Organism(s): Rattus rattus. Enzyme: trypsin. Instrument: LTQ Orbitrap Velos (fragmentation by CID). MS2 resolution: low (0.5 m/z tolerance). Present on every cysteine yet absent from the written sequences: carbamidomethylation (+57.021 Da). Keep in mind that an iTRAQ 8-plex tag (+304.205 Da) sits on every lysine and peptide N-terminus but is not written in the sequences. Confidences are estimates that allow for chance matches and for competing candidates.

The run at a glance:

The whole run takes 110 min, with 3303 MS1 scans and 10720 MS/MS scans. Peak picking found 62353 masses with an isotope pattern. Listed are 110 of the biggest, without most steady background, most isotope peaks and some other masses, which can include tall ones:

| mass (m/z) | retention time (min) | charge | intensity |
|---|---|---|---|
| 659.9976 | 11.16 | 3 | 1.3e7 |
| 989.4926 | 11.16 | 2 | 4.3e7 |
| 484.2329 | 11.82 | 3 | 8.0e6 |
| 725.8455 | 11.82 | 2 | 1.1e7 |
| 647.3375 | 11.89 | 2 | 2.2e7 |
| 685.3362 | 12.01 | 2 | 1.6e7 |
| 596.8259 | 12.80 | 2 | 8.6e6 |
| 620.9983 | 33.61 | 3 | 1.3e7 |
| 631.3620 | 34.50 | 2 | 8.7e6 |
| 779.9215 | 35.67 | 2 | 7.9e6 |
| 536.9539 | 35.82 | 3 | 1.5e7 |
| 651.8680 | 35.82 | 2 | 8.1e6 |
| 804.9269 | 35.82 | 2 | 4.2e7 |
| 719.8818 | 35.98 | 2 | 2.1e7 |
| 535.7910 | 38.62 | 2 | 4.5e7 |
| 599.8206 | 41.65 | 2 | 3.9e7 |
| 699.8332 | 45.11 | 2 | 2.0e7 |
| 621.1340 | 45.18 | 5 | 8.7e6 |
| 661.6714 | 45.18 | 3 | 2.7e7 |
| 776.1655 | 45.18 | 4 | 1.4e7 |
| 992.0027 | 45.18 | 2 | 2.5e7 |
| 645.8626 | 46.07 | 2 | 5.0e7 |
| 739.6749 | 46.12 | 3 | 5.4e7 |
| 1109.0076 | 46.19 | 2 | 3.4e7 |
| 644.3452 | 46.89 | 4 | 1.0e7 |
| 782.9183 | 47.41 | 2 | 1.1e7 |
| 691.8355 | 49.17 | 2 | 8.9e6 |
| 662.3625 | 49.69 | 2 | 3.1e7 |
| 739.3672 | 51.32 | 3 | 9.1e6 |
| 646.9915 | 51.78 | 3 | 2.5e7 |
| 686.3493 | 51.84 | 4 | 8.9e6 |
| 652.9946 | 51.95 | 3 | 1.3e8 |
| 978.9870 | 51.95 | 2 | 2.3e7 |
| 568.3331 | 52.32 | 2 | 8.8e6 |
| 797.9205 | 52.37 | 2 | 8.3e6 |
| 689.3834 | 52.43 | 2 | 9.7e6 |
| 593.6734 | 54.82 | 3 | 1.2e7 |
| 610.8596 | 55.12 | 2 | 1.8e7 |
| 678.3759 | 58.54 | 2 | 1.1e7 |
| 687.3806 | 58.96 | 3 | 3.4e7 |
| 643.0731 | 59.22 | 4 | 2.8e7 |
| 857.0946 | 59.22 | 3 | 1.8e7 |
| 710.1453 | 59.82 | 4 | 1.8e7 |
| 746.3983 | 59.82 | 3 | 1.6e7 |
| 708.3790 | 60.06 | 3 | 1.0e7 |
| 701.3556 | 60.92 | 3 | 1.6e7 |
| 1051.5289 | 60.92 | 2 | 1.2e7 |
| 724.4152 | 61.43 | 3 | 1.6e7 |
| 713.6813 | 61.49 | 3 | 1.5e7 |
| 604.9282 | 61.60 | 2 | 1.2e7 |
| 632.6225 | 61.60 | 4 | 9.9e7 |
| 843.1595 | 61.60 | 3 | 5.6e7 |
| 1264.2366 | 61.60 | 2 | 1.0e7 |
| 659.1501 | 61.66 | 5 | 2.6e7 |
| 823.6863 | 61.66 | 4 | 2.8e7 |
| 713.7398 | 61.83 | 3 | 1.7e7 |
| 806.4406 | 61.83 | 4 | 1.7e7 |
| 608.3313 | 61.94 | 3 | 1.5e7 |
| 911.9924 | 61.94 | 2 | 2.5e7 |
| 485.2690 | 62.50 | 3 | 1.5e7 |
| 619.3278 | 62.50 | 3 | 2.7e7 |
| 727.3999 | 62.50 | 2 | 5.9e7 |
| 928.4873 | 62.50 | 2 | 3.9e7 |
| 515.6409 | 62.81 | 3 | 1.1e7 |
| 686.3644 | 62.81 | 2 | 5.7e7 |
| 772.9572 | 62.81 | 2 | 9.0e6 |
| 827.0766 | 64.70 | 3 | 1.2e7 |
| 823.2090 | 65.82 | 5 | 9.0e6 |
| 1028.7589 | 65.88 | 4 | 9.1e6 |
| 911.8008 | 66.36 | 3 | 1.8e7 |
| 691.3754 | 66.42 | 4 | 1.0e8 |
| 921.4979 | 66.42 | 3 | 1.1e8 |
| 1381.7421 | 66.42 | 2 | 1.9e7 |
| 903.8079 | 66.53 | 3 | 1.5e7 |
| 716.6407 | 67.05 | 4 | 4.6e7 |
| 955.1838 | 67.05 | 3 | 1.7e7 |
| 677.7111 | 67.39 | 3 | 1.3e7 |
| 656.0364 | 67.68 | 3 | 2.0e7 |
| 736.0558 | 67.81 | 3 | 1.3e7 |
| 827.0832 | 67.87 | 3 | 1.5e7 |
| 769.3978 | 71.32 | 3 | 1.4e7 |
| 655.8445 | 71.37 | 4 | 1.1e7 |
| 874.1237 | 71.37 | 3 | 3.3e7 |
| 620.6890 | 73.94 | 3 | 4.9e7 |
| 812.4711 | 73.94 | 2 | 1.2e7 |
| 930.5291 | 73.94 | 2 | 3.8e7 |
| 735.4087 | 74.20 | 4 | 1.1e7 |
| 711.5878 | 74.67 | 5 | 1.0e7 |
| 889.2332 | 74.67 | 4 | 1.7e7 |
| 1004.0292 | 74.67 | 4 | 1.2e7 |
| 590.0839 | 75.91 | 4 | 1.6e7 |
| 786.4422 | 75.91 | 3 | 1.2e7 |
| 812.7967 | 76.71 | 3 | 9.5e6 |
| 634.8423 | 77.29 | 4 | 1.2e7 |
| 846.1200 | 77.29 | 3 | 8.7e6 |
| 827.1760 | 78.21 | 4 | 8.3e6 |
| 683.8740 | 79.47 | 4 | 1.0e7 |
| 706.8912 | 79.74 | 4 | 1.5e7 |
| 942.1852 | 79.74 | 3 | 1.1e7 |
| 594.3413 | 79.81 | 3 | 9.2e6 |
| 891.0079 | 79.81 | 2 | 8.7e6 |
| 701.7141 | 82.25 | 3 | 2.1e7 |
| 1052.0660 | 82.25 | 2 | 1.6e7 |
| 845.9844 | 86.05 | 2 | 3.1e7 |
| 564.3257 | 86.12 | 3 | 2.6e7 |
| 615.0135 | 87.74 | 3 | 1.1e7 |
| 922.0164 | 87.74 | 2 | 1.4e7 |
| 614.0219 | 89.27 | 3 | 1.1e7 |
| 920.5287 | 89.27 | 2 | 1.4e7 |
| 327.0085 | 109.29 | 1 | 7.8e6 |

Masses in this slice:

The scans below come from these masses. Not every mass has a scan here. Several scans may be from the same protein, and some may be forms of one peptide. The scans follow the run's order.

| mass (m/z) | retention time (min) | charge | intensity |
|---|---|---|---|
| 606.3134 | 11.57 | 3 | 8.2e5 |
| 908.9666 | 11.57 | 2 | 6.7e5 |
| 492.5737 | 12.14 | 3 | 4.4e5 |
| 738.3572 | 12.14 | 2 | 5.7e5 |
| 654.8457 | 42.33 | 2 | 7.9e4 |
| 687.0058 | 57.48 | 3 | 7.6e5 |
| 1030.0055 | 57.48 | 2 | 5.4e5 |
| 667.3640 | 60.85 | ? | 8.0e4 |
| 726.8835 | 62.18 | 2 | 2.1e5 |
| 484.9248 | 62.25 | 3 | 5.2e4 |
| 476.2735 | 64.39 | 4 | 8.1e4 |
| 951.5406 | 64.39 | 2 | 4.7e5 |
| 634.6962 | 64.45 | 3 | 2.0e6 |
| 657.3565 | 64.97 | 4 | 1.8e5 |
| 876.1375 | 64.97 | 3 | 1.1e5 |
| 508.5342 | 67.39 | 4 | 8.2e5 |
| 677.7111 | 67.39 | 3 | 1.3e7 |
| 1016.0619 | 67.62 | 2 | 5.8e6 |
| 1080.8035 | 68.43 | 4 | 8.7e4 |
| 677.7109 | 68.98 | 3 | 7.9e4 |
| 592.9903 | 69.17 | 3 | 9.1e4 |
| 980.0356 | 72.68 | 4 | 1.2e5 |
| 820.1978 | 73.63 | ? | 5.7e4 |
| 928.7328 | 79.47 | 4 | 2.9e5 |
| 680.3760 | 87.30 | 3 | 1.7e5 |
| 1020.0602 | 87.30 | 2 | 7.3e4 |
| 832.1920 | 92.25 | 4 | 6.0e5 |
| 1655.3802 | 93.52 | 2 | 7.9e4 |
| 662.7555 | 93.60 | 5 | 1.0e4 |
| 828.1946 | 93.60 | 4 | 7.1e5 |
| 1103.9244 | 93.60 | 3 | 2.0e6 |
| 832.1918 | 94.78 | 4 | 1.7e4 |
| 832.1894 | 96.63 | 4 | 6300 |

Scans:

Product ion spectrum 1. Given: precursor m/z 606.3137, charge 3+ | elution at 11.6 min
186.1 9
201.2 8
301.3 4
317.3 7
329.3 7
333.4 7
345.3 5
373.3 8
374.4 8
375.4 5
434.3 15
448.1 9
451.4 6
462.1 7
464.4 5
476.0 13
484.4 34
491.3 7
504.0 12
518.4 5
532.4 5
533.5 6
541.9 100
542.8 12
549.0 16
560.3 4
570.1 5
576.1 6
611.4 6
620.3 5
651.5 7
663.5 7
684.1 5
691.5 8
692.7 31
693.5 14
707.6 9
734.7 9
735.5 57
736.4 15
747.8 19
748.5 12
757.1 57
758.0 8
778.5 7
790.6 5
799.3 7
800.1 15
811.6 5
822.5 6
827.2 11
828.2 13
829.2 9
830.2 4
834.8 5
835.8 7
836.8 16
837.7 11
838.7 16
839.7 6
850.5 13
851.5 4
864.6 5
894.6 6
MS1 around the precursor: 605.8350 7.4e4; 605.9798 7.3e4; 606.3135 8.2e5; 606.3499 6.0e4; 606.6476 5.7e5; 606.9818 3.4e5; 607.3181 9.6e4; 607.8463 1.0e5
Best hit: EGEDDRTVCK
Match confidence: confident, 99%
Source protein: Clusterin (Q9ERD1, Rattus norvegicus)
Ion assignments:
mz,ion
451.4,y_1
611.4,y_2
811.6,y_4
484.4,y_5(2+)
541.9,y_6(2+)
692.7,y_9(2+)
434.3,b_1
491.3,b_2
620.3,b_3
735.5,b_4
850.5,b_5
504.0,b_6(2+)
736.4,b_4 iso1
851.5,b_5 iso1

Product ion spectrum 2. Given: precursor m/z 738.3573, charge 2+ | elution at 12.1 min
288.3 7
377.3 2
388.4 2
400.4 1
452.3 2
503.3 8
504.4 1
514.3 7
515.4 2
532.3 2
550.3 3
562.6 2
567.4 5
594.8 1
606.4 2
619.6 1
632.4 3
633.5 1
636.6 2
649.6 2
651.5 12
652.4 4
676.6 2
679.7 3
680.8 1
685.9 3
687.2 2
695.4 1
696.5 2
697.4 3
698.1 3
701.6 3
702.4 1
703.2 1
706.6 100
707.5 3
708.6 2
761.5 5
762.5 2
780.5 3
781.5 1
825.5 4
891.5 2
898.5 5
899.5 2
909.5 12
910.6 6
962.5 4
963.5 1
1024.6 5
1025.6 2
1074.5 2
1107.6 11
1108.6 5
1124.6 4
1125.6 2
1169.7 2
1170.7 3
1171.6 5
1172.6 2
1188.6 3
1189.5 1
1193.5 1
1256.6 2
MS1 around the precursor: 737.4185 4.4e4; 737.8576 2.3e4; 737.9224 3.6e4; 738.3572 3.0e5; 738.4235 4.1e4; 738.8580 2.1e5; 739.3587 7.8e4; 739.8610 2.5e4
Best hit: M(+15.99)DEEHPELR
Match confidence: confident, 99%
Source protein: Secernin-1 (Scrn1, Q6AY84, Rattus norvegicus)
Ion assignments:
mz,ion
288.3,y_2
514.3,y_4
651.5,y_5
780.5,y_6
909.5,y_7
1024.6,y_8
567.4,b_2
696.5,b_3
825.5,b_4
962.5,b_5
1188.6,b_7
550.3,b_2-NH3
1170.7,b_7-H2O
1171.6,b_7-NH3
515.4,y_4 iso1
652.4,y_5 iso1
781.5,y_6 iso1
910.6,y_7 iso1
963.5,b_5 iso1
1025.6,y_8 iso1
1172.6,b_7-NH3 iso1
1189.5,b_7 iso1

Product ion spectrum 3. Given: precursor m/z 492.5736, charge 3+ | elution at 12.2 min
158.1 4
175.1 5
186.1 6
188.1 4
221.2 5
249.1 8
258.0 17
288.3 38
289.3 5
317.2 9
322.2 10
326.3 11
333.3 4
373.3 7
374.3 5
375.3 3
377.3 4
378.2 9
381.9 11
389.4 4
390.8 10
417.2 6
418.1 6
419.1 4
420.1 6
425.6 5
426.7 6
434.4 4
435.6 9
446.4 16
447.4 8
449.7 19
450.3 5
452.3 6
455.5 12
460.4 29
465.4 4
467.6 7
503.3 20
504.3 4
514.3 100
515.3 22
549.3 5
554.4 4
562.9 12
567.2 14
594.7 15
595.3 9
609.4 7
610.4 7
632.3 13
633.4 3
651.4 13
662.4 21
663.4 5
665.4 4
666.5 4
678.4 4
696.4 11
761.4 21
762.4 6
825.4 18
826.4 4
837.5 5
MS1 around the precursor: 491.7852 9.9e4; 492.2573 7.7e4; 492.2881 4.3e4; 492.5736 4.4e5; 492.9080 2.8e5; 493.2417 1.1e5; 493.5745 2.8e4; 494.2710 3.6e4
The same neutral mass as scan 2, at another charge and at about the same time. Recurring here: scan 2's b_2, b_3, b_4, y_2 and y_4.
Best hit: M(+15.99)DEEHPELR
Match confidence: confident, 99%
Source protein: Secernin-1 (Scrn1, Q6AY84, Rattus norvegicus)
Ion assignments:
mz,ion
175.1,y_1
288.3,y_2
417.2,y_3
514.3,y_4
258.0,y_4(2+)
326.3,y_5(2+)
390.8,y_6(2+)
455.5,y_7(2+)
452.3,b_1
567.2,b_2
696.4,b_3
825.4,b_4
594.7,b_7(2+)
158.1,y_1-NH3
317.2,y_5-H2O(2+)
381.9,y_6-H2O(2+)
446.4,y_7-H2O(2+)
549.3,b_2-H2O
678.4,b_3-H2O
651.4,y_5 or b_8(2+)
515.3,y_4 iso1
826.4,b_4 iso1

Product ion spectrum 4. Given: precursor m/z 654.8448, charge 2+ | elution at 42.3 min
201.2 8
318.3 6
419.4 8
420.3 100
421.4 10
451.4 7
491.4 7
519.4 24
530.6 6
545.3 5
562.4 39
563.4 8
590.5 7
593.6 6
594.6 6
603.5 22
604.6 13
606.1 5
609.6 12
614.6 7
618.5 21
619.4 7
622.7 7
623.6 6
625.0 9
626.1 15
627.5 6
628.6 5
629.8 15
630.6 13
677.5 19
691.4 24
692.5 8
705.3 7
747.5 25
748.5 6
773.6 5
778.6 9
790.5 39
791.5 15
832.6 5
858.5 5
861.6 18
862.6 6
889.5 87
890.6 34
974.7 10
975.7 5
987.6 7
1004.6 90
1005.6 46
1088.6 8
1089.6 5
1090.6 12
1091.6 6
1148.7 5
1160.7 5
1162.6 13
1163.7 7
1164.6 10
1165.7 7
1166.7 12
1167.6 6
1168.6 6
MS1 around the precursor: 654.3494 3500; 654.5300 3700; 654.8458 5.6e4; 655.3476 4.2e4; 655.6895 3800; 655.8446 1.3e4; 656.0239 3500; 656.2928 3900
Best hit: DVVENICR
Match confidence: confident, 99%
Source protein: Solute carrier family 25 member 3 (Tmpo, A0A8I6AFR4, Rattus norvegicus)
Ion assignments:
mz,ion
562.4,y_4
691.4,y_5
790.5,y_6
889.5,y_7
420.3,b_1
519.4,b_2
618.5,b_3
747.5,b_4
861.6,b_5
974.7,b_6
318.3,y_2-NH3
545.3,y_4-NH3
491.4,a_2
590.5,a_3
421.4,b_1 iso1
563.4,y_4 iso1
619.4,b_3 iso1
692.5,y_5 iso1
748.5,b_4 iso1
791.5,y_6 iso1
862.6,b_5 iso1
890.6,y_7 iso1
975.7,b_6 iso1

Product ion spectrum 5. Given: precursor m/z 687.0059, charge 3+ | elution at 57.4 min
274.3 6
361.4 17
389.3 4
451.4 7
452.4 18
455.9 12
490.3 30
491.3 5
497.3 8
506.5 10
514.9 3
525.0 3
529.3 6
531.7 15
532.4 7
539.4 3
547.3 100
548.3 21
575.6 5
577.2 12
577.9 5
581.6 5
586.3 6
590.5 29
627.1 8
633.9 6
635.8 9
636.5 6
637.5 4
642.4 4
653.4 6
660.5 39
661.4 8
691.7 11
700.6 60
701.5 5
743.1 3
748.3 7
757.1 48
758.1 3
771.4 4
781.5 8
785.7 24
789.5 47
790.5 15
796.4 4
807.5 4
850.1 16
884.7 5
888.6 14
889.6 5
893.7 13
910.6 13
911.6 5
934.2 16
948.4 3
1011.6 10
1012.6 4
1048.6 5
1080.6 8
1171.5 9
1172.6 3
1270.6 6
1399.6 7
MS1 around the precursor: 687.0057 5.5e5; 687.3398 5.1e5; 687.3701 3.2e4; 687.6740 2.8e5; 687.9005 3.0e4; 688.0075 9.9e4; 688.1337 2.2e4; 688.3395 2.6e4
Best hit: FSNQETCVEIGESVR
Match confidence: confident, 99%
Source protein: Ribose-phosphate pyrophosphokinase 1 (Prps1, P60892, Rattus norvegicus)
Ion assignments:
mz,ion
274.3,y_2
361.4,y_3
490.3,y_4
547.3,y_5
660.5,y_6
789.5,y_7
888.6,y_8
1048.6,y_9
525.0,y_9(2+)
575.6,y_10(2+)
452.4,b_1
539.4,b_2
653.4,b_3
781.5,b_4
910.6,b_5
455.9,b_5(2+)
1011.6,b_6
506.5,b_6(2+)
1171.5,b_7
586.3,b_7(2+)
1270.6,b_8
635.8,b_8(2+)
1399.6,b_9
700.6,b_9(2+)
757.1,b_10(2+)
785.7,b_11(2+)
850.1,b_12(2+)
893.7,b_13(2+)
529.3,y_5-H2O
642.4,y_6-H2O
771.4,y_7-H2O
691.7,b_9-H2O(2+)
884.7,b_13-H2O(2+)
934.2,b_14-H2O(2+)
491.3,y_4 iso1
548.3,y_5 iso1
661.4,y_6 iso1
790.5,y_7 iso1
889.6,y_8 iso1
911.6,b_5 iso1
1012.6,b_6 iso1
1172.6,b_7 iso1

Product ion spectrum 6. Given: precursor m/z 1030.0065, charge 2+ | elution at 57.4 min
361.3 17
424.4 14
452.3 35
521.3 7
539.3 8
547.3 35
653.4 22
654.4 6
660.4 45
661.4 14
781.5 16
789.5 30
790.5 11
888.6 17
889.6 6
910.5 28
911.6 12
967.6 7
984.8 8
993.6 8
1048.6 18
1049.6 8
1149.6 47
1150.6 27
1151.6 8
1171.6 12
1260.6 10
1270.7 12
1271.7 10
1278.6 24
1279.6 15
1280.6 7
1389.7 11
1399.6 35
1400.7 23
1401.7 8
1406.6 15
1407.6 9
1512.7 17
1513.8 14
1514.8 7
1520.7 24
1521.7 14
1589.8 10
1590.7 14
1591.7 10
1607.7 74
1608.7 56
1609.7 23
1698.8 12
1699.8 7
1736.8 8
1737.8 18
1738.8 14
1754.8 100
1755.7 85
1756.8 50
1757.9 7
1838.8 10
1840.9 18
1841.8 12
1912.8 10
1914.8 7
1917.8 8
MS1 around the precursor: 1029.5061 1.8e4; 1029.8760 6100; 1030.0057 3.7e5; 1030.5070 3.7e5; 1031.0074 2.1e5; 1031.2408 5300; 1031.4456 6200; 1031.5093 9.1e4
Same neutral mass as scan 5, in a different charge state and at about the same time. Recurring here: scan 5's b_8, b_9, y_3, y_5, y_6, y_7, y_8 and y_9.
Best hit: FSNQETCVEIGESVR
Match confidence: confident, 99%
Source protein: Ribose-phosphate pyrophosphokinase 1 (Prps1, P60892, Rattus norvegicus)
Ion assignments:
mz,ion
361.3,y_3
547.3,y_5
660.4,y_6
789.5,y_7
888.6,y_8
1048.6,y_9
1149.6,y_10
1278.6,y_11
1406.6,y_12
1520.7,y_13
1607.7,y_14
452.3,b_1
539.3,b_2
653.4,b_3
781.5,b_4
910.5,b_5
1171.6,b_7
1270.7,b_8
1399.6,b_9
1512.7,b_10
1698.8,b_12
1260.6,y_11-H2O
1389.7,y_12-NH3
1589.8,y_14-H2O
1590.7,y_14-NH3
521.3,b_2-H2O
993.6,b_6-H2O
424.4,a_1
654.4,b_3 iso1
661.4,y_6 iso1
790.5,y_7 iso1
889.6,y_8 iso1
911.6,b_5 iso1
1049.6,y_9 iso1
1150.6,y_10 iso1
1271.7,b_8 iso1
1279.6,y_11 iso1
1400.7,b_9 iso1
1407.6,y_12 iso1
1513.8,b_10 iso1
1521.7,y_13 iso1
1591.7,y_14-NH3 iso1
1608.7,y_14 iso1
1699.8,b_12 iso1

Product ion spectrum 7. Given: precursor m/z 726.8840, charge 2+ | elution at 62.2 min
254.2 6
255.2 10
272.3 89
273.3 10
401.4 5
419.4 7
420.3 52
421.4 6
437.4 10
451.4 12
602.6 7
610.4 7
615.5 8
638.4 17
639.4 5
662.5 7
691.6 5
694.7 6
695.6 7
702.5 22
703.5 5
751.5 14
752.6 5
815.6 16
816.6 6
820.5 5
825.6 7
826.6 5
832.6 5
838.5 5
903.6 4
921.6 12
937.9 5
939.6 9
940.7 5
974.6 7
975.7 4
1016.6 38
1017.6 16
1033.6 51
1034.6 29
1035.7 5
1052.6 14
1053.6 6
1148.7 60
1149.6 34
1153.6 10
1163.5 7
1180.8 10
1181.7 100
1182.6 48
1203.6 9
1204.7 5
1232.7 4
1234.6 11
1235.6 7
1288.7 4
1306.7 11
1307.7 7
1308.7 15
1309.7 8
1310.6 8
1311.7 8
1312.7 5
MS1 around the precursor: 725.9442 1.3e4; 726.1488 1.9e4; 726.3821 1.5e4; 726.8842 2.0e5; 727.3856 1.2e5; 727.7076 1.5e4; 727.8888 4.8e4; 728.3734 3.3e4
Best hit: DW(+31.99)LSTLEPR
Match confidence: probable, 90%
Source protein: Vacuolar protein sorting-associated protein 51 homolog (Vps51, A6HZC7, Rattus norvegicus)
Ion assignments:
mz,ion
272.3,y_2
401.4,y_3
615.5,y_5
702.5,y_6
815.6,y_7
1033.6,y_8
420.3,b_1
638.4,b_2
751.5,b_3
838.5,b_4
939.6,b_5
1052.6,b_6
1181.7,b_7
254.2,y_2-H2O
255.2,y_2-NH3
1016.6,y_8-NH3
820.5,b_4-H2O
921.6,b_5-H2O
610.4,a_2
421.4,b_1 iso1
639.4,b_2 iso1
703.5,y_6 iso1
752.6,b_3 iso1
816.6,y_7 iso1
940.7,b_5 iso1
1017.6,y_8-NH3 iso1
1053.6,b_6 iso1
1182.6,b_7 iso1

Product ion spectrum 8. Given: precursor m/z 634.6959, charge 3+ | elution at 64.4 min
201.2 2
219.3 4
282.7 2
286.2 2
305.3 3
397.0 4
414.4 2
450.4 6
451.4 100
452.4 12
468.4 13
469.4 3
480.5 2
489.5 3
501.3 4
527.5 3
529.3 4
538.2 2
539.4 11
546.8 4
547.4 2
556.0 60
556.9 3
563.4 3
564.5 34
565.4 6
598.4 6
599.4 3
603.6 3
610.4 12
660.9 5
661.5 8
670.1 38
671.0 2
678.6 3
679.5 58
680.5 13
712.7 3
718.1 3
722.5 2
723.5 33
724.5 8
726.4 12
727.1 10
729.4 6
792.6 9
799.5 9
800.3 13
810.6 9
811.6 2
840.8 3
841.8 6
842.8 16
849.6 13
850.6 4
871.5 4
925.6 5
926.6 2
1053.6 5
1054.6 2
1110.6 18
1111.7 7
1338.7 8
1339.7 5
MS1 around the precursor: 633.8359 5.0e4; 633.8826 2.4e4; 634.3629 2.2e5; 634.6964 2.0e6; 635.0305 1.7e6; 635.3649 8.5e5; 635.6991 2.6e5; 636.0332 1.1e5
Best hit: YAALSDQGLDIK
Match confidence: confident, 99%
Source protein: Palladin, cytoskeletal associated protein (Palld, A0A8I6ADX4, Rattus norvegicus)
Ion assignments:
mz,ion
451.4,y_1
564.5,y_2
679.5,y_3
792.6,y_4
849.6,y_5
489.5,y_6(2+)
468.4,b_1
539.4,b_2
610.4,b_3
723.5,b_4
810.6,b_5
925.6,b_6
1053.6,b_7
527.5,b_7(2+)
1110.6,b_8
556.0,b_8(2+)
1338.7,b_10
670.1,b_10(2+)
726.4,b_11(2+)
660.9,b_10-H2O(2+)
452.4,y_1 iso1
469.4,b_1 iso1
565.4,y_2 iso1
680.5,y_3 iso1
724.5,b_4 iso1
811.6,b_5 iso1
850.6,y_5 iso1
926.6,b_6 iso1
1054.6,b_7 iso1
1111.7,b_8 iso1
1339.7,b_10 iso1

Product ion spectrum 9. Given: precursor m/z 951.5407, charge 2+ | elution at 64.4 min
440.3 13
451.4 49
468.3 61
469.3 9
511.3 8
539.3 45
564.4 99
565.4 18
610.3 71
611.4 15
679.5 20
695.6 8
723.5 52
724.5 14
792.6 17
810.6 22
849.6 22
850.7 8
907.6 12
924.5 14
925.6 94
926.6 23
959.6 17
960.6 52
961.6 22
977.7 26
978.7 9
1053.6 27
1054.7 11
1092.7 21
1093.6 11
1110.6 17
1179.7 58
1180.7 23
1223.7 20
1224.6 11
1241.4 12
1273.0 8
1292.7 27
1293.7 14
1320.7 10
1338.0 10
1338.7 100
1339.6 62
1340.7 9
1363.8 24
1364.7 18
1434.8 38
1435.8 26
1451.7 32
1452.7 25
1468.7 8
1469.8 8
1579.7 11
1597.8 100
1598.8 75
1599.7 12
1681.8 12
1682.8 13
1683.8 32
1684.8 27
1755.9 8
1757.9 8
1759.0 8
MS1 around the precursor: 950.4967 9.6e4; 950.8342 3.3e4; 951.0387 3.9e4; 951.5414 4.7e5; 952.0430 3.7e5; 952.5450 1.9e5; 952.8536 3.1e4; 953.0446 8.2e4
Same neutral mass as scan 8, in a different charge state and at about the same time. Recurring here: scan 8's b_7, b_8, b_10, y_1, y_2, y_3, y_4 and y_5.
Best hit: YAALSDQGLDIK
Match confidence: confident, 99%
Source protein: Palladin, cytoskeletal associated protein (Palld, A0A8I6ADX4, Rattus norvegicus)
Ion assignments:
mz,ion
451.4,y_1
564.4,y_2
679.5,y_3
792.6,y_4
849.6,y_5
977.7,y_6
1092.7,y_7
1179.7,y_8
1292.7,y_9
1363.8,y_10
1434.8,y_11
468.3,b_1
539.3,b_2
610.3,b_3
723.5,b_4
810.6,b_5
925.6,b_6
1053.6,b_7
1110.6,b_8
1223.7,b_9
1338.7,b_10
1451.7,b_11
959.6,y_6-H2O
907.6,b_6-H2O
1320.7,b_10-H2O
440.3,a_1
511.3,a_2
695.6,a_4
469.3,b_1 iso1
565.4,y_2 iso1
611.4,b_3 iso1
724.5,b_4 iso1
850.7,y_5 iso1
926.6,b_6 iso1
978.7,y_6 iso1
1054.7,b_7 iso1
1093.6,y_7 iso1
1180.7,y_8 iso1
1224.6,b_9 iso1
1293.7,y_9 iso1
1339.6,b_10 iso1
1364.7,y_10 iso1
1435.8,y_11 iso1
1452.7,b_11 iso1

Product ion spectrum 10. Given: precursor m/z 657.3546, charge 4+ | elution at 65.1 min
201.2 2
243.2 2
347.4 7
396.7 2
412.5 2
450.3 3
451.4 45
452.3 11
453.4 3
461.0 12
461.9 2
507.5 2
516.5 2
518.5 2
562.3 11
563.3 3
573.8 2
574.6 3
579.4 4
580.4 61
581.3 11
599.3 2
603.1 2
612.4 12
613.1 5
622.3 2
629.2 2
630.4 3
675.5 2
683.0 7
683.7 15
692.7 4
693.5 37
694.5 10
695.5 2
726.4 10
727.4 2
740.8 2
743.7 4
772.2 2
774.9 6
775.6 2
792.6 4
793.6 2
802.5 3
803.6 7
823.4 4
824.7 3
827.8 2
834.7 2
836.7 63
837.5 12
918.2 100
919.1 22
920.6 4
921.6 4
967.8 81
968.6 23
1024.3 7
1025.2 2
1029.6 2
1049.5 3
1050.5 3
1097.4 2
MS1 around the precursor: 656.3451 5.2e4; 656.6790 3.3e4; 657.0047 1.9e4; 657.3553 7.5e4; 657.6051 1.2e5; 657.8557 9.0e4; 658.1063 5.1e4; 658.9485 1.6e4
Best hit: DCVLIINHDTGEYVLEK
Match confidence: confident, 99%
Source protein: ELL associated factor 1 (Predicted) (Eaf1, A6KFY7, Rattus norvegicus)
Ion assignments:
mz,ion
451.4,y_1
693.5,y_3
347.4,y_3(2+)
612.4,y_13(3+)
772.2,b_11(2+)
836.7,b_12(2+)
967.8,b_14(2+)
675.5,y_3-H2O
562.3,b_2-H2O or y_2-H2O
580.4,y_2 or b_2
918.2,y_13(2+) or b_13(2+)
452.3,y_1 iso1
694.5,y_3 iso1

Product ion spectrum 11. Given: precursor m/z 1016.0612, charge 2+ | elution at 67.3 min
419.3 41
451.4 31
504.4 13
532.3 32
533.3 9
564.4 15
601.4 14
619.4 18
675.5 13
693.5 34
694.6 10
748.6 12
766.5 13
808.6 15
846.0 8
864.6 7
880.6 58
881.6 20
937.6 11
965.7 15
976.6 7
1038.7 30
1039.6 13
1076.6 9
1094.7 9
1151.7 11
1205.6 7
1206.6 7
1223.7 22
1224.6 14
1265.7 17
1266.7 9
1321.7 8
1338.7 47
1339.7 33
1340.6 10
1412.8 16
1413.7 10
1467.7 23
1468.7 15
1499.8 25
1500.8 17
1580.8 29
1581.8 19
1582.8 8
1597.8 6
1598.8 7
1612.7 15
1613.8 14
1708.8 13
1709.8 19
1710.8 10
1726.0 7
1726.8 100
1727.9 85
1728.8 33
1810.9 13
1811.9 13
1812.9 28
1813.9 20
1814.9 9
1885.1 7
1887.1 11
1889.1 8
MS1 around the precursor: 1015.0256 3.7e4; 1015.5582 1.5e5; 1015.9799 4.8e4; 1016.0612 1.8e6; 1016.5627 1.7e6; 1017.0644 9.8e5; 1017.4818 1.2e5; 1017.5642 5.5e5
Best hit: NLSFNITEDELK
Match confidence: confident, 99%
Source protein: Nucleolin (Ncl, P13383, Rattus norvegicus)
Ion assignments:
mz,ion
451.4,y_1
564.4,y_2
693.5,y_3
808.6,y_4
937.6,y_5
1038.7,y_6
1151.7,y_7
1265.7,y_8
1412.8,y_9
1499.8,y_10
419.3,b_1
532.3,b_2
619.4,b_3
766.5,b_4
880.6,b_5
1094.7,b_7
1223.7,b_8
1338.7,b_9
1467.7,b_10
1580.8,b_11
675.5,y_3-H2O
601.4,b_3-H2O
748.6,b_4-H2O
976.6,b_6-NH3
1076.6,b_7-H2O
1205.6,b_8-H2O
1321.7,b_9-NH3
504.4,a_2
533.3,b_2 iso1
694.6,y_3 iso1
881.6,b_5 iso1
1039.6,y_6 iso1
1224.6,b_8 iso1
1266.7,y_8 iso1
1339.7,b_9 iso1
1413.7,y_9 iso1
1468.7,b_10 iso1
1500.8,y_10 iso1
1581.8,b_11 iso1

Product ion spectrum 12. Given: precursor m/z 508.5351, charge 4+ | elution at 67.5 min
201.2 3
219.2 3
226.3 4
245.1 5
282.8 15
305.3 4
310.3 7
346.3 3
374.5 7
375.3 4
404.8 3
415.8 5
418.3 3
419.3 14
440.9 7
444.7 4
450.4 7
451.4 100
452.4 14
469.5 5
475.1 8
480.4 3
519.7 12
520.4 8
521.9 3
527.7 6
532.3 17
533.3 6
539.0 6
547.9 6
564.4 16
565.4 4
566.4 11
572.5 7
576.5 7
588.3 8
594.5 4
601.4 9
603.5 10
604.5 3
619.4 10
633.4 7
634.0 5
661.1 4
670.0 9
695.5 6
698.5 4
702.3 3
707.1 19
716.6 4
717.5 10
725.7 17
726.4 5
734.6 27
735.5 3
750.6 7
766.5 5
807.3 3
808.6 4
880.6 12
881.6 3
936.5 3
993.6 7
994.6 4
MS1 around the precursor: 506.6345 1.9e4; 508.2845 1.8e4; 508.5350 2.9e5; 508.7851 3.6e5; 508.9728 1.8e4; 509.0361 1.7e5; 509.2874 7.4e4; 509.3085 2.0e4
The same neutral mass as scan 11, in a different charge state and at about the same time. The peaks in common include that scan's b_1, b_2, b_3, b_4, b_5, y_1, y_2 and y_4.
Best hit: NLSFNITEDELK
Match confidence: confident, 99%
Source protein: Nucleolin (Ncl, P13383, Rattus norvegicus)
Ion assignments:
mz,ion
451.4,y_1
564.4,y_2
282.8,y_2(2+)
808.6,y_4
519.7,y_6(2+)
576.5,y_7(2+)
633.4,y_8(2+)
707.1,y_9(2+)
750.6,y_10(2+)
419.3,b_1
532.3,b_2
619.4,b_3
766.5,b_4
880.6,b_5
993.6,b_6
670.0,b_9(2+)
734.6,b_10(2+)
601.4,b_3-H2O
603.5,b_8-H2O(2+)
452.4,y_1 iso1
533.3,b_2 iso1
565.4,y_2 iso1
881.6,b_5 iso1
994.6,b_6 iso1

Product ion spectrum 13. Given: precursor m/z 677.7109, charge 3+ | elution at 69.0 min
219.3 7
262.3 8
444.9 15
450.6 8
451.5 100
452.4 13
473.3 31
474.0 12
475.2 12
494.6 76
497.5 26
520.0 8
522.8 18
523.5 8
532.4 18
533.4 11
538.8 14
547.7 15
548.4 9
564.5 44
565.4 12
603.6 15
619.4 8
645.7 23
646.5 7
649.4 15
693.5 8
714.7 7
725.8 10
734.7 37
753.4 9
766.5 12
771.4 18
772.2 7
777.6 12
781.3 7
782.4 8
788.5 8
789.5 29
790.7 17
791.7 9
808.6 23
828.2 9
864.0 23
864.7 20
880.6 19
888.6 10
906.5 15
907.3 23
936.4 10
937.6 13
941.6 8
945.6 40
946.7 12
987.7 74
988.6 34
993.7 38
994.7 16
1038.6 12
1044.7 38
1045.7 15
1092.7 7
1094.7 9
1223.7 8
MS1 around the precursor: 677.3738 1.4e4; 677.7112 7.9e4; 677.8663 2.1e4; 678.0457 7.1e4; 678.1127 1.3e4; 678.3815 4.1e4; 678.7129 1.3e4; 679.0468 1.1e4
Same neutral mass as scan 12, at another charge. The peaks in common include that scan's b_4, b_5, b_6, b_10(2+), y_1, y_2, y_4 and y_6(2+).
Best hit: NLSFNITEDELK
Match confidence: confident, 99%
Source protein: Nucleolin (Ncl, P13383, Rattus norvegicus)
Ion assignments:
mz,ion
451.5,y_1
564.5,y_2
693.5,y_3
808.6,y_4
937.6,y_5
1038.6,y_6
520.0,y_6(2+)
532.4,b_2
619.4,b_3
766.5,b_4
880.6,b_5
993.7,b_6
497.5,b_6(2+)
1094.7,b_7
1223.7,b_8
734.7,b_10(2+)
603.6,b_8-H2O(2+)
452.4,y_1 iso1
565.4,y_2 iso1
994.7,b_6 iso1

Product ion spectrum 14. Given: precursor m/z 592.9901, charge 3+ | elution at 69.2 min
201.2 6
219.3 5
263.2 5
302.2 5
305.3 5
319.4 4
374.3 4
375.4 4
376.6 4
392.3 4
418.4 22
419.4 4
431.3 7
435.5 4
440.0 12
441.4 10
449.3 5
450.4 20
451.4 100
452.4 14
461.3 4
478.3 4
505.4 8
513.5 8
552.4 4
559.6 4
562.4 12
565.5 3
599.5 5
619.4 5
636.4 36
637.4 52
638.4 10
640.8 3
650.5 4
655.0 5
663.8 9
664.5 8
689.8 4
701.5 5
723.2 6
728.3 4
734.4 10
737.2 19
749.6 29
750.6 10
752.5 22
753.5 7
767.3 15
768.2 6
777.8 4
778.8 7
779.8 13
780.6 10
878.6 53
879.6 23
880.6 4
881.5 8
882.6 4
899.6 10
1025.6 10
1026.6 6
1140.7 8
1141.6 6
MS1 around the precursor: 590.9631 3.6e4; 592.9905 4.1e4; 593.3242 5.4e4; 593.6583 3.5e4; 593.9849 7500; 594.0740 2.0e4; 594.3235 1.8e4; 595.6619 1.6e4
Best hit: LW(+31.99)IEFDGEK
Match confidence: probable, 90%
Source protein: E3 ubiquitin-protein ligase NEDD4 (Nedd4, Q62940, Rattus norvegicus)
Ion assignments:
mz,ion
451.4,y_1
637.4,y_3
752.5,y_4
899.6,y_5
450.4,y_5(2+)
418.4,b_1
636.4,b_2
749.6,b_3
878.6,b_4
440.0,b_4(2+)
1025.6,b_5
513.5,b_5(2+)
1140.7,b_6
599.5,b_7(2+)
663.8,b_8(2+)
881.5,y_5-H2O
441.4,y_5-H2O(2+)
655.0,b_8-H2O(2+)
419.4,b_1 iso1
452.4,y_1 iso1
638.4,y_3 iso1
750.6,b_3 iso1
753.5,y_4 iso1
879.6,b_4 iso1
1026.6,b_5 iso1

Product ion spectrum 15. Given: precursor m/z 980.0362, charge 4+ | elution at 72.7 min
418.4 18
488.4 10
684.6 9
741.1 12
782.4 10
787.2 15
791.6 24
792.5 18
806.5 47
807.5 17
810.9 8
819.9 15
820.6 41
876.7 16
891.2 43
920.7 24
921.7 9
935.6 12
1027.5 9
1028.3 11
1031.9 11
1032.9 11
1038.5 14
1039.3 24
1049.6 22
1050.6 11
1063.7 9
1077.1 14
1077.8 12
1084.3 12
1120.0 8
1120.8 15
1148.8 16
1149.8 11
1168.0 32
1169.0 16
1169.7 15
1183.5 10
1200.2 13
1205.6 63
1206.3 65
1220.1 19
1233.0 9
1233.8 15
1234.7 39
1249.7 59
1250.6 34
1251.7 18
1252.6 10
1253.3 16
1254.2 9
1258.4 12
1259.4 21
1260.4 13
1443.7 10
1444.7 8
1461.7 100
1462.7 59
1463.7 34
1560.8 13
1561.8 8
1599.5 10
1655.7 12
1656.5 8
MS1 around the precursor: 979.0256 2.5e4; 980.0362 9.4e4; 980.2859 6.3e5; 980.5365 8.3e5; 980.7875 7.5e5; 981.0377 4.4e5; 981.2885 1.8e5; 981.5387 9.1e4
Best hit: no confident match

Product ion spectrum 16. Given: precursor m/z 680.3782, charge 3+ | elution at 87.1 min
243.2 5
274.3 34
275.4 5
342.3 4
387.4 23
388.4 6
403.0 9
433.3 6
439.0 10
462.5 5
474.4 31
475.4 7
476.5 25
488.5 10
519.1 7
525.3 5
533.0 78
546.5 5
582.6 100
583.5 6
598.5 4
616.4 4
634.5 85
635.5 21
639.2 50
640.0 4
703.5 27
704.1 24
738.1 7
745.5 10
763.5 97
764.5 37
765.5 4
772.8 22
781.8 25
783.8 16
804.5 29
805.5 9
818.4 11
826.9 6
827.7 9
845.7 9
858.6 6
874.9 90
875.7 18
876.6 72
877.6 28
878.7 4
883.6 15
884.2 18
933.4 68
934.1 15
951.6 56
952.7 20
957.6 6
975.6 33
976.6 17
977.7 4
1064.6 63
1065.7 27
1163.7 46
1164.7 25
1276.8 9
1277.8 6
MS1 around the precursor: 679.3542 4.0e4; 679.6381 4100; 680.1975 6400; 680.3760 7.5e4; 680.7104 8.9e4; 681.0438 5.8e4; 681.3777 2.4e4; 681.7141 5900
Best hit: QLEEFIVIECSIVR
Match confidence: confident, 99%
Source protein: 60S ribosomal export protein NMD3 (Nmd3, F6PUQ7, Rattus norvegicus)
Ion assignments:
mz,ion
274.3,y_2
387.4,y_3
474.4,y_4
634.5,y_5
763.5,y_6
876.6,y_7
439.0,y_7(2+)
975.6,y_8
488.5,y_8(2+)
433.3,b_1
546.5,b_2
804.5,b_4
403.0,b_4(2+)
951.6,b_5
476.5,b_5(2+)
1064.6,b_6
533.0,b_6(2+)
1163.7,b_7
582.6,b_7(2+)
1276.8,b_8
639.2,b_8(2+)
703.5,b_9(2+)
783.8,b_10(2+)
826.9,b_11(2+)
883.6,b_12(2+)
933.4,b_13(2+)
616.4,y_5-H2O
745.5,y_6-H2O
858.6,y_7-H2O
957.6,y_8-H2O
388.4,y_3 iso1
475.4,y_4 iso1
635.5,y_5 iso1
764.5,y_6 iso1
805.5,b_4 iso1
877.6,y_7 iso1
952.7,b_5 iso1
976.6,y_8 iso1
1065.7,b_6 iso1
1164.7,b_7 iso1
1277.8,b_8 iso1

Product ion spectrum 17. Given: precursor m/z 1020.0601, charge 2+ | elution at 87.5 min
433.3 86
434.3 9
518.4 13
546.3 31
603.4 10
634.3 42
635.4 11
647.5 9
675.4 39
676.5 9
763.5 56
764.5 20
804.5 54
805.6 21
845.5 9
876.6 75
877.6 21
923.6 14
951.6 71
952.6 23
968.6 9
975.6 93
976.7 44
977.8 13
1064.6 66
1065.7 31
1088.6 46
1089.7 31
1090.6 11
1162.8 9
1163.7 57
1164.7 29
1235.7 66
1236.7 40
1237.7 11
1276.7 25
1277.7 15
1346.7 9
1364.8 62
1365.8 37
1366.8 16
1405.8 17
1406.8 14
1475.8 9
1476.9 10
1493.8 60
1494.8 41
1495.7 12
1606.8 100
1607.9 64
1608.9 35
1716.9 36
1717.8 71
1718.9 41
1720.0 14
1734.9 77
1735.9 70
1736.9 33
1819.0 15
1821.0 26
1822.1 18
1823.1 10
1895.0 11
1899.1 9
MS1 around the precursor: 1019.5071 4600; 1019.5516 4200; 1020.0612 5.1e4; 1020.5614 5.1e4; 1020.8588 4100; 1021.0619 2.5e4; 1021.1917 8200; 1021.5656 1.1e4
Same neutral mass as scan 16, in a different charge state and at about the same time. The peaks in common include scan 16's b_5, b_6, b_7, b_8, y_5, y_6, y_7 and y_8.
Best hit: QLEEFIVIECSIVR
Match confidence: confident, 99%
Source protein: 60S ribosomal export protein NMD3 (Nmd3, F6PUQ7, Rattus norvegicus)
Ion assignments:
mz,ion
634.3,y_5
763.5,y_6
876.6,y_7
975.6,y_8
1088.6,y_9
1235.7,y_10
1364.8,y_11
1493.8,y_12
1606.8,y_13
433.3,b_1
546.3,b_2
675.4,b_3
804.5,b_4
951.6,b_5
1064.6,b_6
1163.7,b_7
1276.7,b_8
1405.8,b_9
1346.7,y_11-H2O
1475.8,y_12-H2O
1476.9,y_12-NH3
518.4,a_2
647.5,a_3
923.6,a_5
434.3,b_1 iso1
635.4,y_5 iso1
676.5,b_3 iso1
764.5,y_6 iso1
805.6,b_4 iso1
877.6,y_7 iso1
952.6,b_5 iso1
976.7,y_8 iso1
1065.7,b_6 iso1
1089.7,y_9 iso1
1164.7,b_7 iso1
1236.7,y_10 iso1
1277.7,b_8 iso1
1365.8,y_11 iso1
1406.8,b_9 iso1
1494.8,y_12 iso1
1607.9,y_13 iso1

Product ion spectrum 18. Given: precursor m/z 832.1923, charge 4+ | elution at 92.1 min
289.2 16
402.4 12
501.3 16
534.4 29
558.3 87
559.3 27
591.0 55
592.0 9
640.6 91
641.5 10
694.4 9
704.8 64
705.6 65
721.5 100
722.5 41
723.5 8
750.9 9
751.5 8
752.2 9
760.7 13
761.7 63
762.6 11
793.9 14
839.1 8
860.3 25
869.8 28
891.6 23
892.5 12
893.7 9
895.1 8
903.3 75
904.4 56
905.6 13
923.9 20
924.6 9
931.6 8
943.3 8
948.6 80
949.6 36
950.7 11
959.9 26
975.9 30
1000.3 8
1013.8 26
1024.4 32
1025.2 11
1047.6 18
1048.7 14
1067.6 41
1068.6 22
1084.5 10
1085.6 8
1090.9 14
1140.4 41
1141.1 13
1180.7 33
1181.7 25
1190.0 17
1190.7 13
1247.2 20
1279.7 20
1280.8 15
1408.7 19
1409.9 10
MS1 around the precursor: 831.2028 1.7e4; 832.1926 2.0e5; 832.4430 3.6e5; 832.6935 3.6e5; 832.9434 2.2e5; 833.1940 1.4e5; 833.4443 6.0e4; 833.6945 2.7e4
Best hit: LM(+15.99)EPIYLVEIQCP(+15.99)EQVVGGIYGVLNR
Match confidence: likely, 65%
Source protein: Elongation factor 2 (Eef2, P05197, Rattus norvegicus), if the peptide is right
Ion assignments:
mz,ion
289.2,y_2
402.4,y_3
501.3,y_4
558.3,y_5
721.5,y_6
891.6,y_8
948.6,y_9
1047.6,y_10
839.1,y_15(2+)
903.3,y_16(2+)
959.9,y_17(2+)
1024.4,y_18(2+)
694.4,b_3
1067.6,b_6
1180.7,b_7
591.0,b_7(2+)
1279.7,b_8
640.6,b_8(2+)
1408.7,b_9
1090.9,b_15(2+)
1140.4,b_16(2+)
1190.0,b_17(2+)
931.6,y_9-NH3
559.3,y_5 iso1
722.5,y_6 iso1
892.5,y_8 iso1
949.6,y_9 iso1
1048.7,y_10 iso1
1068.6,b_6 iso1
1181.7,b_7 iso1
1280.8,b_8 iso1
1409.9,b_9 iso1

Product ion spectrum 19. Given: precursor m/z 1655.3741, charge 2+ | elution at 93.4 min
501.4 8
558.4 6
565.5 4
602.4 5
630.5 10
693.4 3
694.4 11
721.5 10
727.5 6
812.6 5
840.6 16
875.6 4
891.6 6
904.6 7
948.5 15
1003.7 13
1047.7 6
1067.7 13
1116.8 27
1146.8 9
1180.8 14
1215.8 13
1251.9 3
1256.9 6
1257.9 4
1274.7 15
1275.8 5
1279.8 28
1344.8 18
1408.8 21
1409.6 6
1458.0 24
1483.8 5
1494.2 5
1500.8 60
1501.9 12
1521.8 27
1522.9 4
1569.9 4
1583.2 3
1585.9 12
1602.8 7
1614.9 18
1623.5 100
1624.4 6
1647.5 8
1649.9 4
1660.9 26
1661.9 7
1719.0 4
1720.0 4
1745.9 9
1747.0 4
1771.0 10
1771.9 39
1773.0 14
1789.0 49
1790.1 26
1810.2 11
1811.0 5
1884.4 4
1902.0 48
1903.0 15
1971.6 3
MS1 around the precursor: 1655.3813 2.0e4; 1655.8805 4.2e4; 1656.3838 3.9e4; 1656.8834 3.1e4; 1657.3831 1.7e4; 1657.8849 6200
Best hit: LM(+15.99)EPIYLVEIQCPEQVVGGIYGVLNR
Match confidence: confident, 99%
Source protein: Elongation factor 2 (Eef2, P05197, Rattus norvegicus)
Ion assignments:
mz,ion
501.4,y_4
558.4,y_5
721.5,y_6
891.6,y_8
948.5,y_9
1047.7,y_10
1146.8,y_11
1274.7,y_12
1500.8,y_14
1660.9,y_15
1789.0,y_16
1902.0,y_17
565.5,b_2
694.4,b_3
904.6,b_5
1067.7,b_6
1180.8,b_7
1279.8,b_8
1408.8,b_9
1521.8,b_10
1649.9,b_11
1810.2,b_12
1256.9,y_12-H2O
693.4,y_13-H2O(2+)
1483.8,y_14-NH3
1771.9,y_16-NH3
1251.9,a_8
1257.9,y_12-H2O iso1
1275.8,y_12 iso1
1501.9,y_14 iso1
1522.9,b_10 iso1
1661.9,y_15 iso1
1773.0,y_16-NH3 iso1
1790.1,y_16 iso1
1811.0,b_12 iso1
1903.0,y_17 iso1

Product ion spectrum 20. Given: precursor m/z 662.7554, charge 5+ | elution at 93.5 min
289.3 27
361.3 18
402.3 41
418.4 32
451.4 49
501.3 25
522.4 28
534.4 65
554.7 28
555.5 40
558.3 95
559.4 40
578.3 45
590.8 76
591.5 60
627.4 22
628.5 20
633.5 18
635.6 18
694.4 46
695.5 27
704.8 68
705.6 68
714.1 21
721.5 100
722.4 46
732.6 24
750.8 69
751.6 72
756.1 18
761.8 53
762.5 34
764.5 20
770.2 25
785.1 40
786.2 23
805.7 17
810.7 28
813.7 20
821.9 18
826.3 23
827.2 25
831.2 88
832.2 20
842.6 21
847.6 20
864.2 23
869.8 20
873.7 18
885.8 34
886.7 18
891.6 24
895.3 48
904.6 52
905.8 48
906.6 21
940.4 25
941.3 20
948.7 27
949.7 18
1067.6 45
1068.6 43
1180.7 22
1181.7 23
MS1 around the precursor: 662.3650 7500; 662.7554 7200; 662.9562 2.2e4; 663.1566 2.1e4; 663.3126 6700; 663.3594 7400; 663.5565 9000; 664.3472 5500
The same neutral mass as scan 19, in a different charge state and at about the same time. Recurring here: that scan's b_5, b_6, b_7, y_4, y_5, y_6, y_8 and y_9.
Best hit: LM(+15.99)EPIYLVEIQCPEQVVGGIYGVLNR
Match confidence: confident, 99%
Source protein: Elongation factor 2 (Eef2, P05197, Rattus norvegicus)
Ion assignments:
mz,ion
289.3,y_2
402.3,y_3
501.3,y_4
558.3,y_5
721.5,y_6
361.3,y_6(2+)
891.6,y_8
948.7,y_9
750.8,y_14(2+)
831.2,y_15(2+)
895.3,y_16(2+)
418.4,b_1
694.4,b_3
904.6,b_5
1067.6,b_6
1180.7,b_7
1181.7,b_17(2+)
821.9,y_15-H2O(2+)
559.4,y_5 iso1
695.5,b_3 iso1
722.4,y_6 iso1
949.7,y_9 iso1

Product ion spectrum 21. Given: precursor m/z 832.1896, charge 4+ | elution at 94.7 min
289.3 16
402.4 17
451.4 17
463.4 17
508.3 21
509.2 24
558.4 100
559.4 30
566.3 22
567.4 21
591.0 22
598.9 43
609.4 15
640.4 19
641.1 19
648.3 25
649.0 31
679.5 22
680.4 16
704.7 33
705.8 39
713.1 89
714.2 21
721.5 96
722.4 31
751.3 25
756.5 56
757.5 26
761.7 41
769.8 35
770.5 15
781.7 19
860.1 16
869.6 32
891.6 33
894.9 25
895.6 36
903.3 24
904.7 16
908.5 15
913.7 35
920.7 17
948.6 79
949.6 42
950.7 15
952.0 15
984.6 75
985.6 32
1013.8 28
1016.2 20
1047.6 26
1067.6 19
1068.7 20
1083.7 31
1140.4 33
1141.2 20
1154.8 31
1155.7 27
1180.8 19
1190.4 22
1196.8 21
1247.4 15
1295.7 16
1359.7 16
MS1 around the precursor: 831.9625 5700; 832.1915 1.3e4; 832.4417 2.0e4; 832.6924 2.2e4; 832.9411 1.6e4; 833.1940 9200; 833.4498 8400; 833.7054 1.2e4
Relative to scan 20, this peptide measures about 15.99 Da heavier. Recurring here: scan 20's y_2, y_3, y_5, y_6, y_8, y_9 and y_16(2+). Shifted by that mass: scan 20's b_5 to 920.7, b_6 to 1083.7, b_7 to 1196.8.
Best hit: LM(+31.99)EPIYLVEIQCPEQVVGGIYGVLNR
Match confidence: probable, 85%
Source protein: Elongation factor 2 (Eef2, P05197, Rattus norvegicus)
Ion assignments:
mz,ion
289.3,y_2
402.4,y_3
558.4,y_5
721.5,y_6
891.6,y_8
948.6,y_9
1047.6,y_10
751.3,y_14(2+)
894.9,y_16(2+)
952.0,y_17(2+)
1016.2,y_18(2+)
920.7,b_5
1083.7,b_6
1196.8,b_7
1295.7,b_8
1140.4,b_16(2+)
1180.8,b_17-H2O(2+)
559.4,y_5 iso1
722.4,y_6 iso1
949.6,y_9 iso1

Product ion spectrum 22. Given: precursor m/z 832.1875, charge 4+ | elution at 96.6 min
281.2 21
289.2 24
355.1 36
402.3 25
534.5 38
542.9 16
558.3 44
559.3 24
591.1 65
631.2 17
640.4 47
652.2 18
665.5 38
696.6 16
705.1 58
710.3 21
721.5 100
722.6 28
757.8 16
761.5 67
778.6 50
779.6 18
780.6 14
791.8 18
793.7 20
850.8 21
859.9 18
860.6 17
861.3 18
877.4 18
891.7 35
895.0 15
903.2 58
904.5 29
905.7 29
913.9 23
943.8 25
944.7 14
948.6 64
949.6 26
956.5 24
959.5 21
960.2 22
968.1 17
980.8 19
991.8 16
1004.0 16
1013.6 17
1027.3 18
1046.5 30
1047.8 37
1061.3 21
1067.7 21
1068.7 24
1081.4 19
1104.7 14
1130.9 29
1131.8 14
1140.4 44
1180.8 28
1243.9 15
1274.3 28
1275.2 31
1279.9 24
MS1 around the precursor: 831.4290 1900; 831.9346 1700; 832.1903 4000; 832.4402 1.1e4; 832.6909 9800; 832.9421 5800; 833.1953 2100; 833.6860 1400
Best hit: LM(+31.99)EPIYLVEIQCPEQVVGGIYGVLNR
Match confidence: unlikely, 35%
Source protein: Elongation factor 2 (Eef2, P05197, Rattus norvegicus), if the peptide is right
Ion assignments:
mz,ion
289.2,y_2
402.3,y_3
558.3,y_5
721.5,y_6
891.7,y_8
948.6,y_9
1047.8,y_10
895.0,y_16(2+)
710.3,b_3
1140.4,b_16(2+)
1180.8,b_17-H2O(2+)
722.6,y_6 iso1
949.6,y_9 iso1

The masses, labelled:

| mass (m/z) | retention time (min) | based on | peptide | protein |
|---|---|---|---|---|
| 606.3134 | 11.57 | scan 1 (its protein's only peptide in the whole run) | EGEDDRTVCK | Clusterin (Q9ERD1) (rests on one peptide) |
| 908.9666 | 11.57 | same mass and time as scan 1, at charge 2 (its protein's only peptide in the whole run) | EGEDDRTVCK | Clusterin (Q9ERD1) (rests on one peptide) |
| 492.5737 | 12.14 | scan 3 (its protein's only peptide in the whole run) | M(+15.99)DEEHPELR | Scrn1 (rests on one peptide) |
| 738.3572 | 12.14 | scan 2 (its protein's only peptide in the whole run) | M(+15.99)DEEHPELR | Scrn1 (rests on one peptide) |
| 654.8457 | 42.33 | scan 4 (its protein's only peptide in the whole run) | DVVENICR | Tmpo (rests on one peptide) |
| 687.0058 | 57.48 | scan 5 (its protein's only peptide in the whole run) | FSNQETCVEIGESVR | Prps1 (rests on one peptide) |
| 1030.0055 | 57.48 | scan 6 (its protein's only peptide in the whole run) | FSNQETCVEIGESVR | Prps1 (rests on one peptide) |
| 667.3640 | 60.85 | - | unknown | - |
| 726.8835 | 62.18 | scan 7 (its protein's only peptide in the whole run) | DW(+31.99)LSTLEPR | Vps51 (rests on one peptide) |
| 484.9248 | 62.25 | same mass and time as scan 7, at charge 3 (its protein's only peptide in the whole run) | DW(+31.99)LSTLEPR | Vps51 (rests on one peptide) |
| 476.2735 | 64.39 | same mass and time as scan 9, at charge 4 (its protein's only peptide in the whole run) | YAALSDQGLDIK | Palld (rests on one peptide) |
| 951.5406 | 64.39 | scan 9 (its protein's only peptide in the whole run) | YAALSDQGLDIK | Palld (rests on one peptide) |
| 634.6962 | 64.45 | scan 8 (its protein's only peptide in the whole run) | YAALSDQGLDIK | Palld (rests on one peptide) |
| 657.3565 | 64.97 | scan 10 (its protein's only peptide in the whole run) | DCVLIINHDTGEYVLEK | Eaf1 (rests on one peptide) |
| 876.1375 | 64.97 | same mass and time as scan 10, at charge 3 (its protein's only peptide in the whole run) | DCVLIINHDTGEYVLEK | Eaf1 (rests on one peptide) |
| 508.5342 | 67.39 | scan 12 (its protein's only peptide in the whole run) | NLSFNITEDELK | Ncl (rests on one peptide) |
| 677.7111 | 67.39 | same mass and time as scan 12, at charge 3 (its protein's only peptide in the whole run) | NLSFNITEDELK | Ncl (rests on one peptide) |
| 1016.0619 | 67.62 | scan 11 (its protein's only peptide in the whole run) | NLSFNITEDELK | Ncl (rests on one peptide) |
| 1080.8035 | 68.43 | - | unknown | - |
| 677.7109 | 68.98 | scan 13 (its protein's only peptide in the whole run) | NLSFNITEDELK | Ncl (rests on one peptide) |
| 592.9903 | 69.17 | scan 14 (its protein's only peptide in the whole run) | LW(+31.99)IEFDGEK | Nedd4 (rests on one peptide) |
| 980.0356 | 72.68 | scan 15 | unknown | - |
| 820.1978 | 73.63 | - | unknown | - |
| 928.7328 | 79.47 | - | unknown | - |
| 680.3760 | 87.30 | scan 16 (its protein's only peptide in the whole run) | QLEEFIVIECSIVR | Nmd3 (rests on one peptide) |
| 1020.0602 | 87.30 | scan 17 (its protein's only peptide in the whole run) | QLEEFIVIECSIVR | Nmd3 (rests on one peptide) |
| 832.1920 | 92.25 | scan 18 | LM(+15.99)EPIYLVEIQCP(+15.99)EQVVGGIYGVLNR (uncertain) | Eef2, if the peptide is right |
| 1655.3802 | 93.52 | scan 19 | LM(+15.99)EPIYLVEIQCPEQVVGGIYGVLNR | Eef2 |
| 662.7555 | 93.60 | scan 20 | LM(+15.99)EPIYLVEIQCPEQVVGGIYGVLNR | Eef2 |
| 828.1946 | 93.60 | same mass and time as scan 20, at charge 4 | LM(+15.99)EPIYLVEIQCPEQVVGGIYGVLNR | Eef2 |
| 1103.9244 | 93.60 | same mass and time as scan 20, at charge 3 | LM(+15.99)EPIYLVEIQCPEQVVGGIYGVLNR | Eef2 |
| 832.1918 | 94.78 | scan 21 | LM(+31.99)EPIYLVEIQCPEQVVGGIYGVLNR | Eef2 |
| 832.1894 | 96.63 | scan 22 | LM(+31.99)EPIYLVEIQCPEQVVGGIYGVLNR (only a guess) | Eef2, if the peptide is right |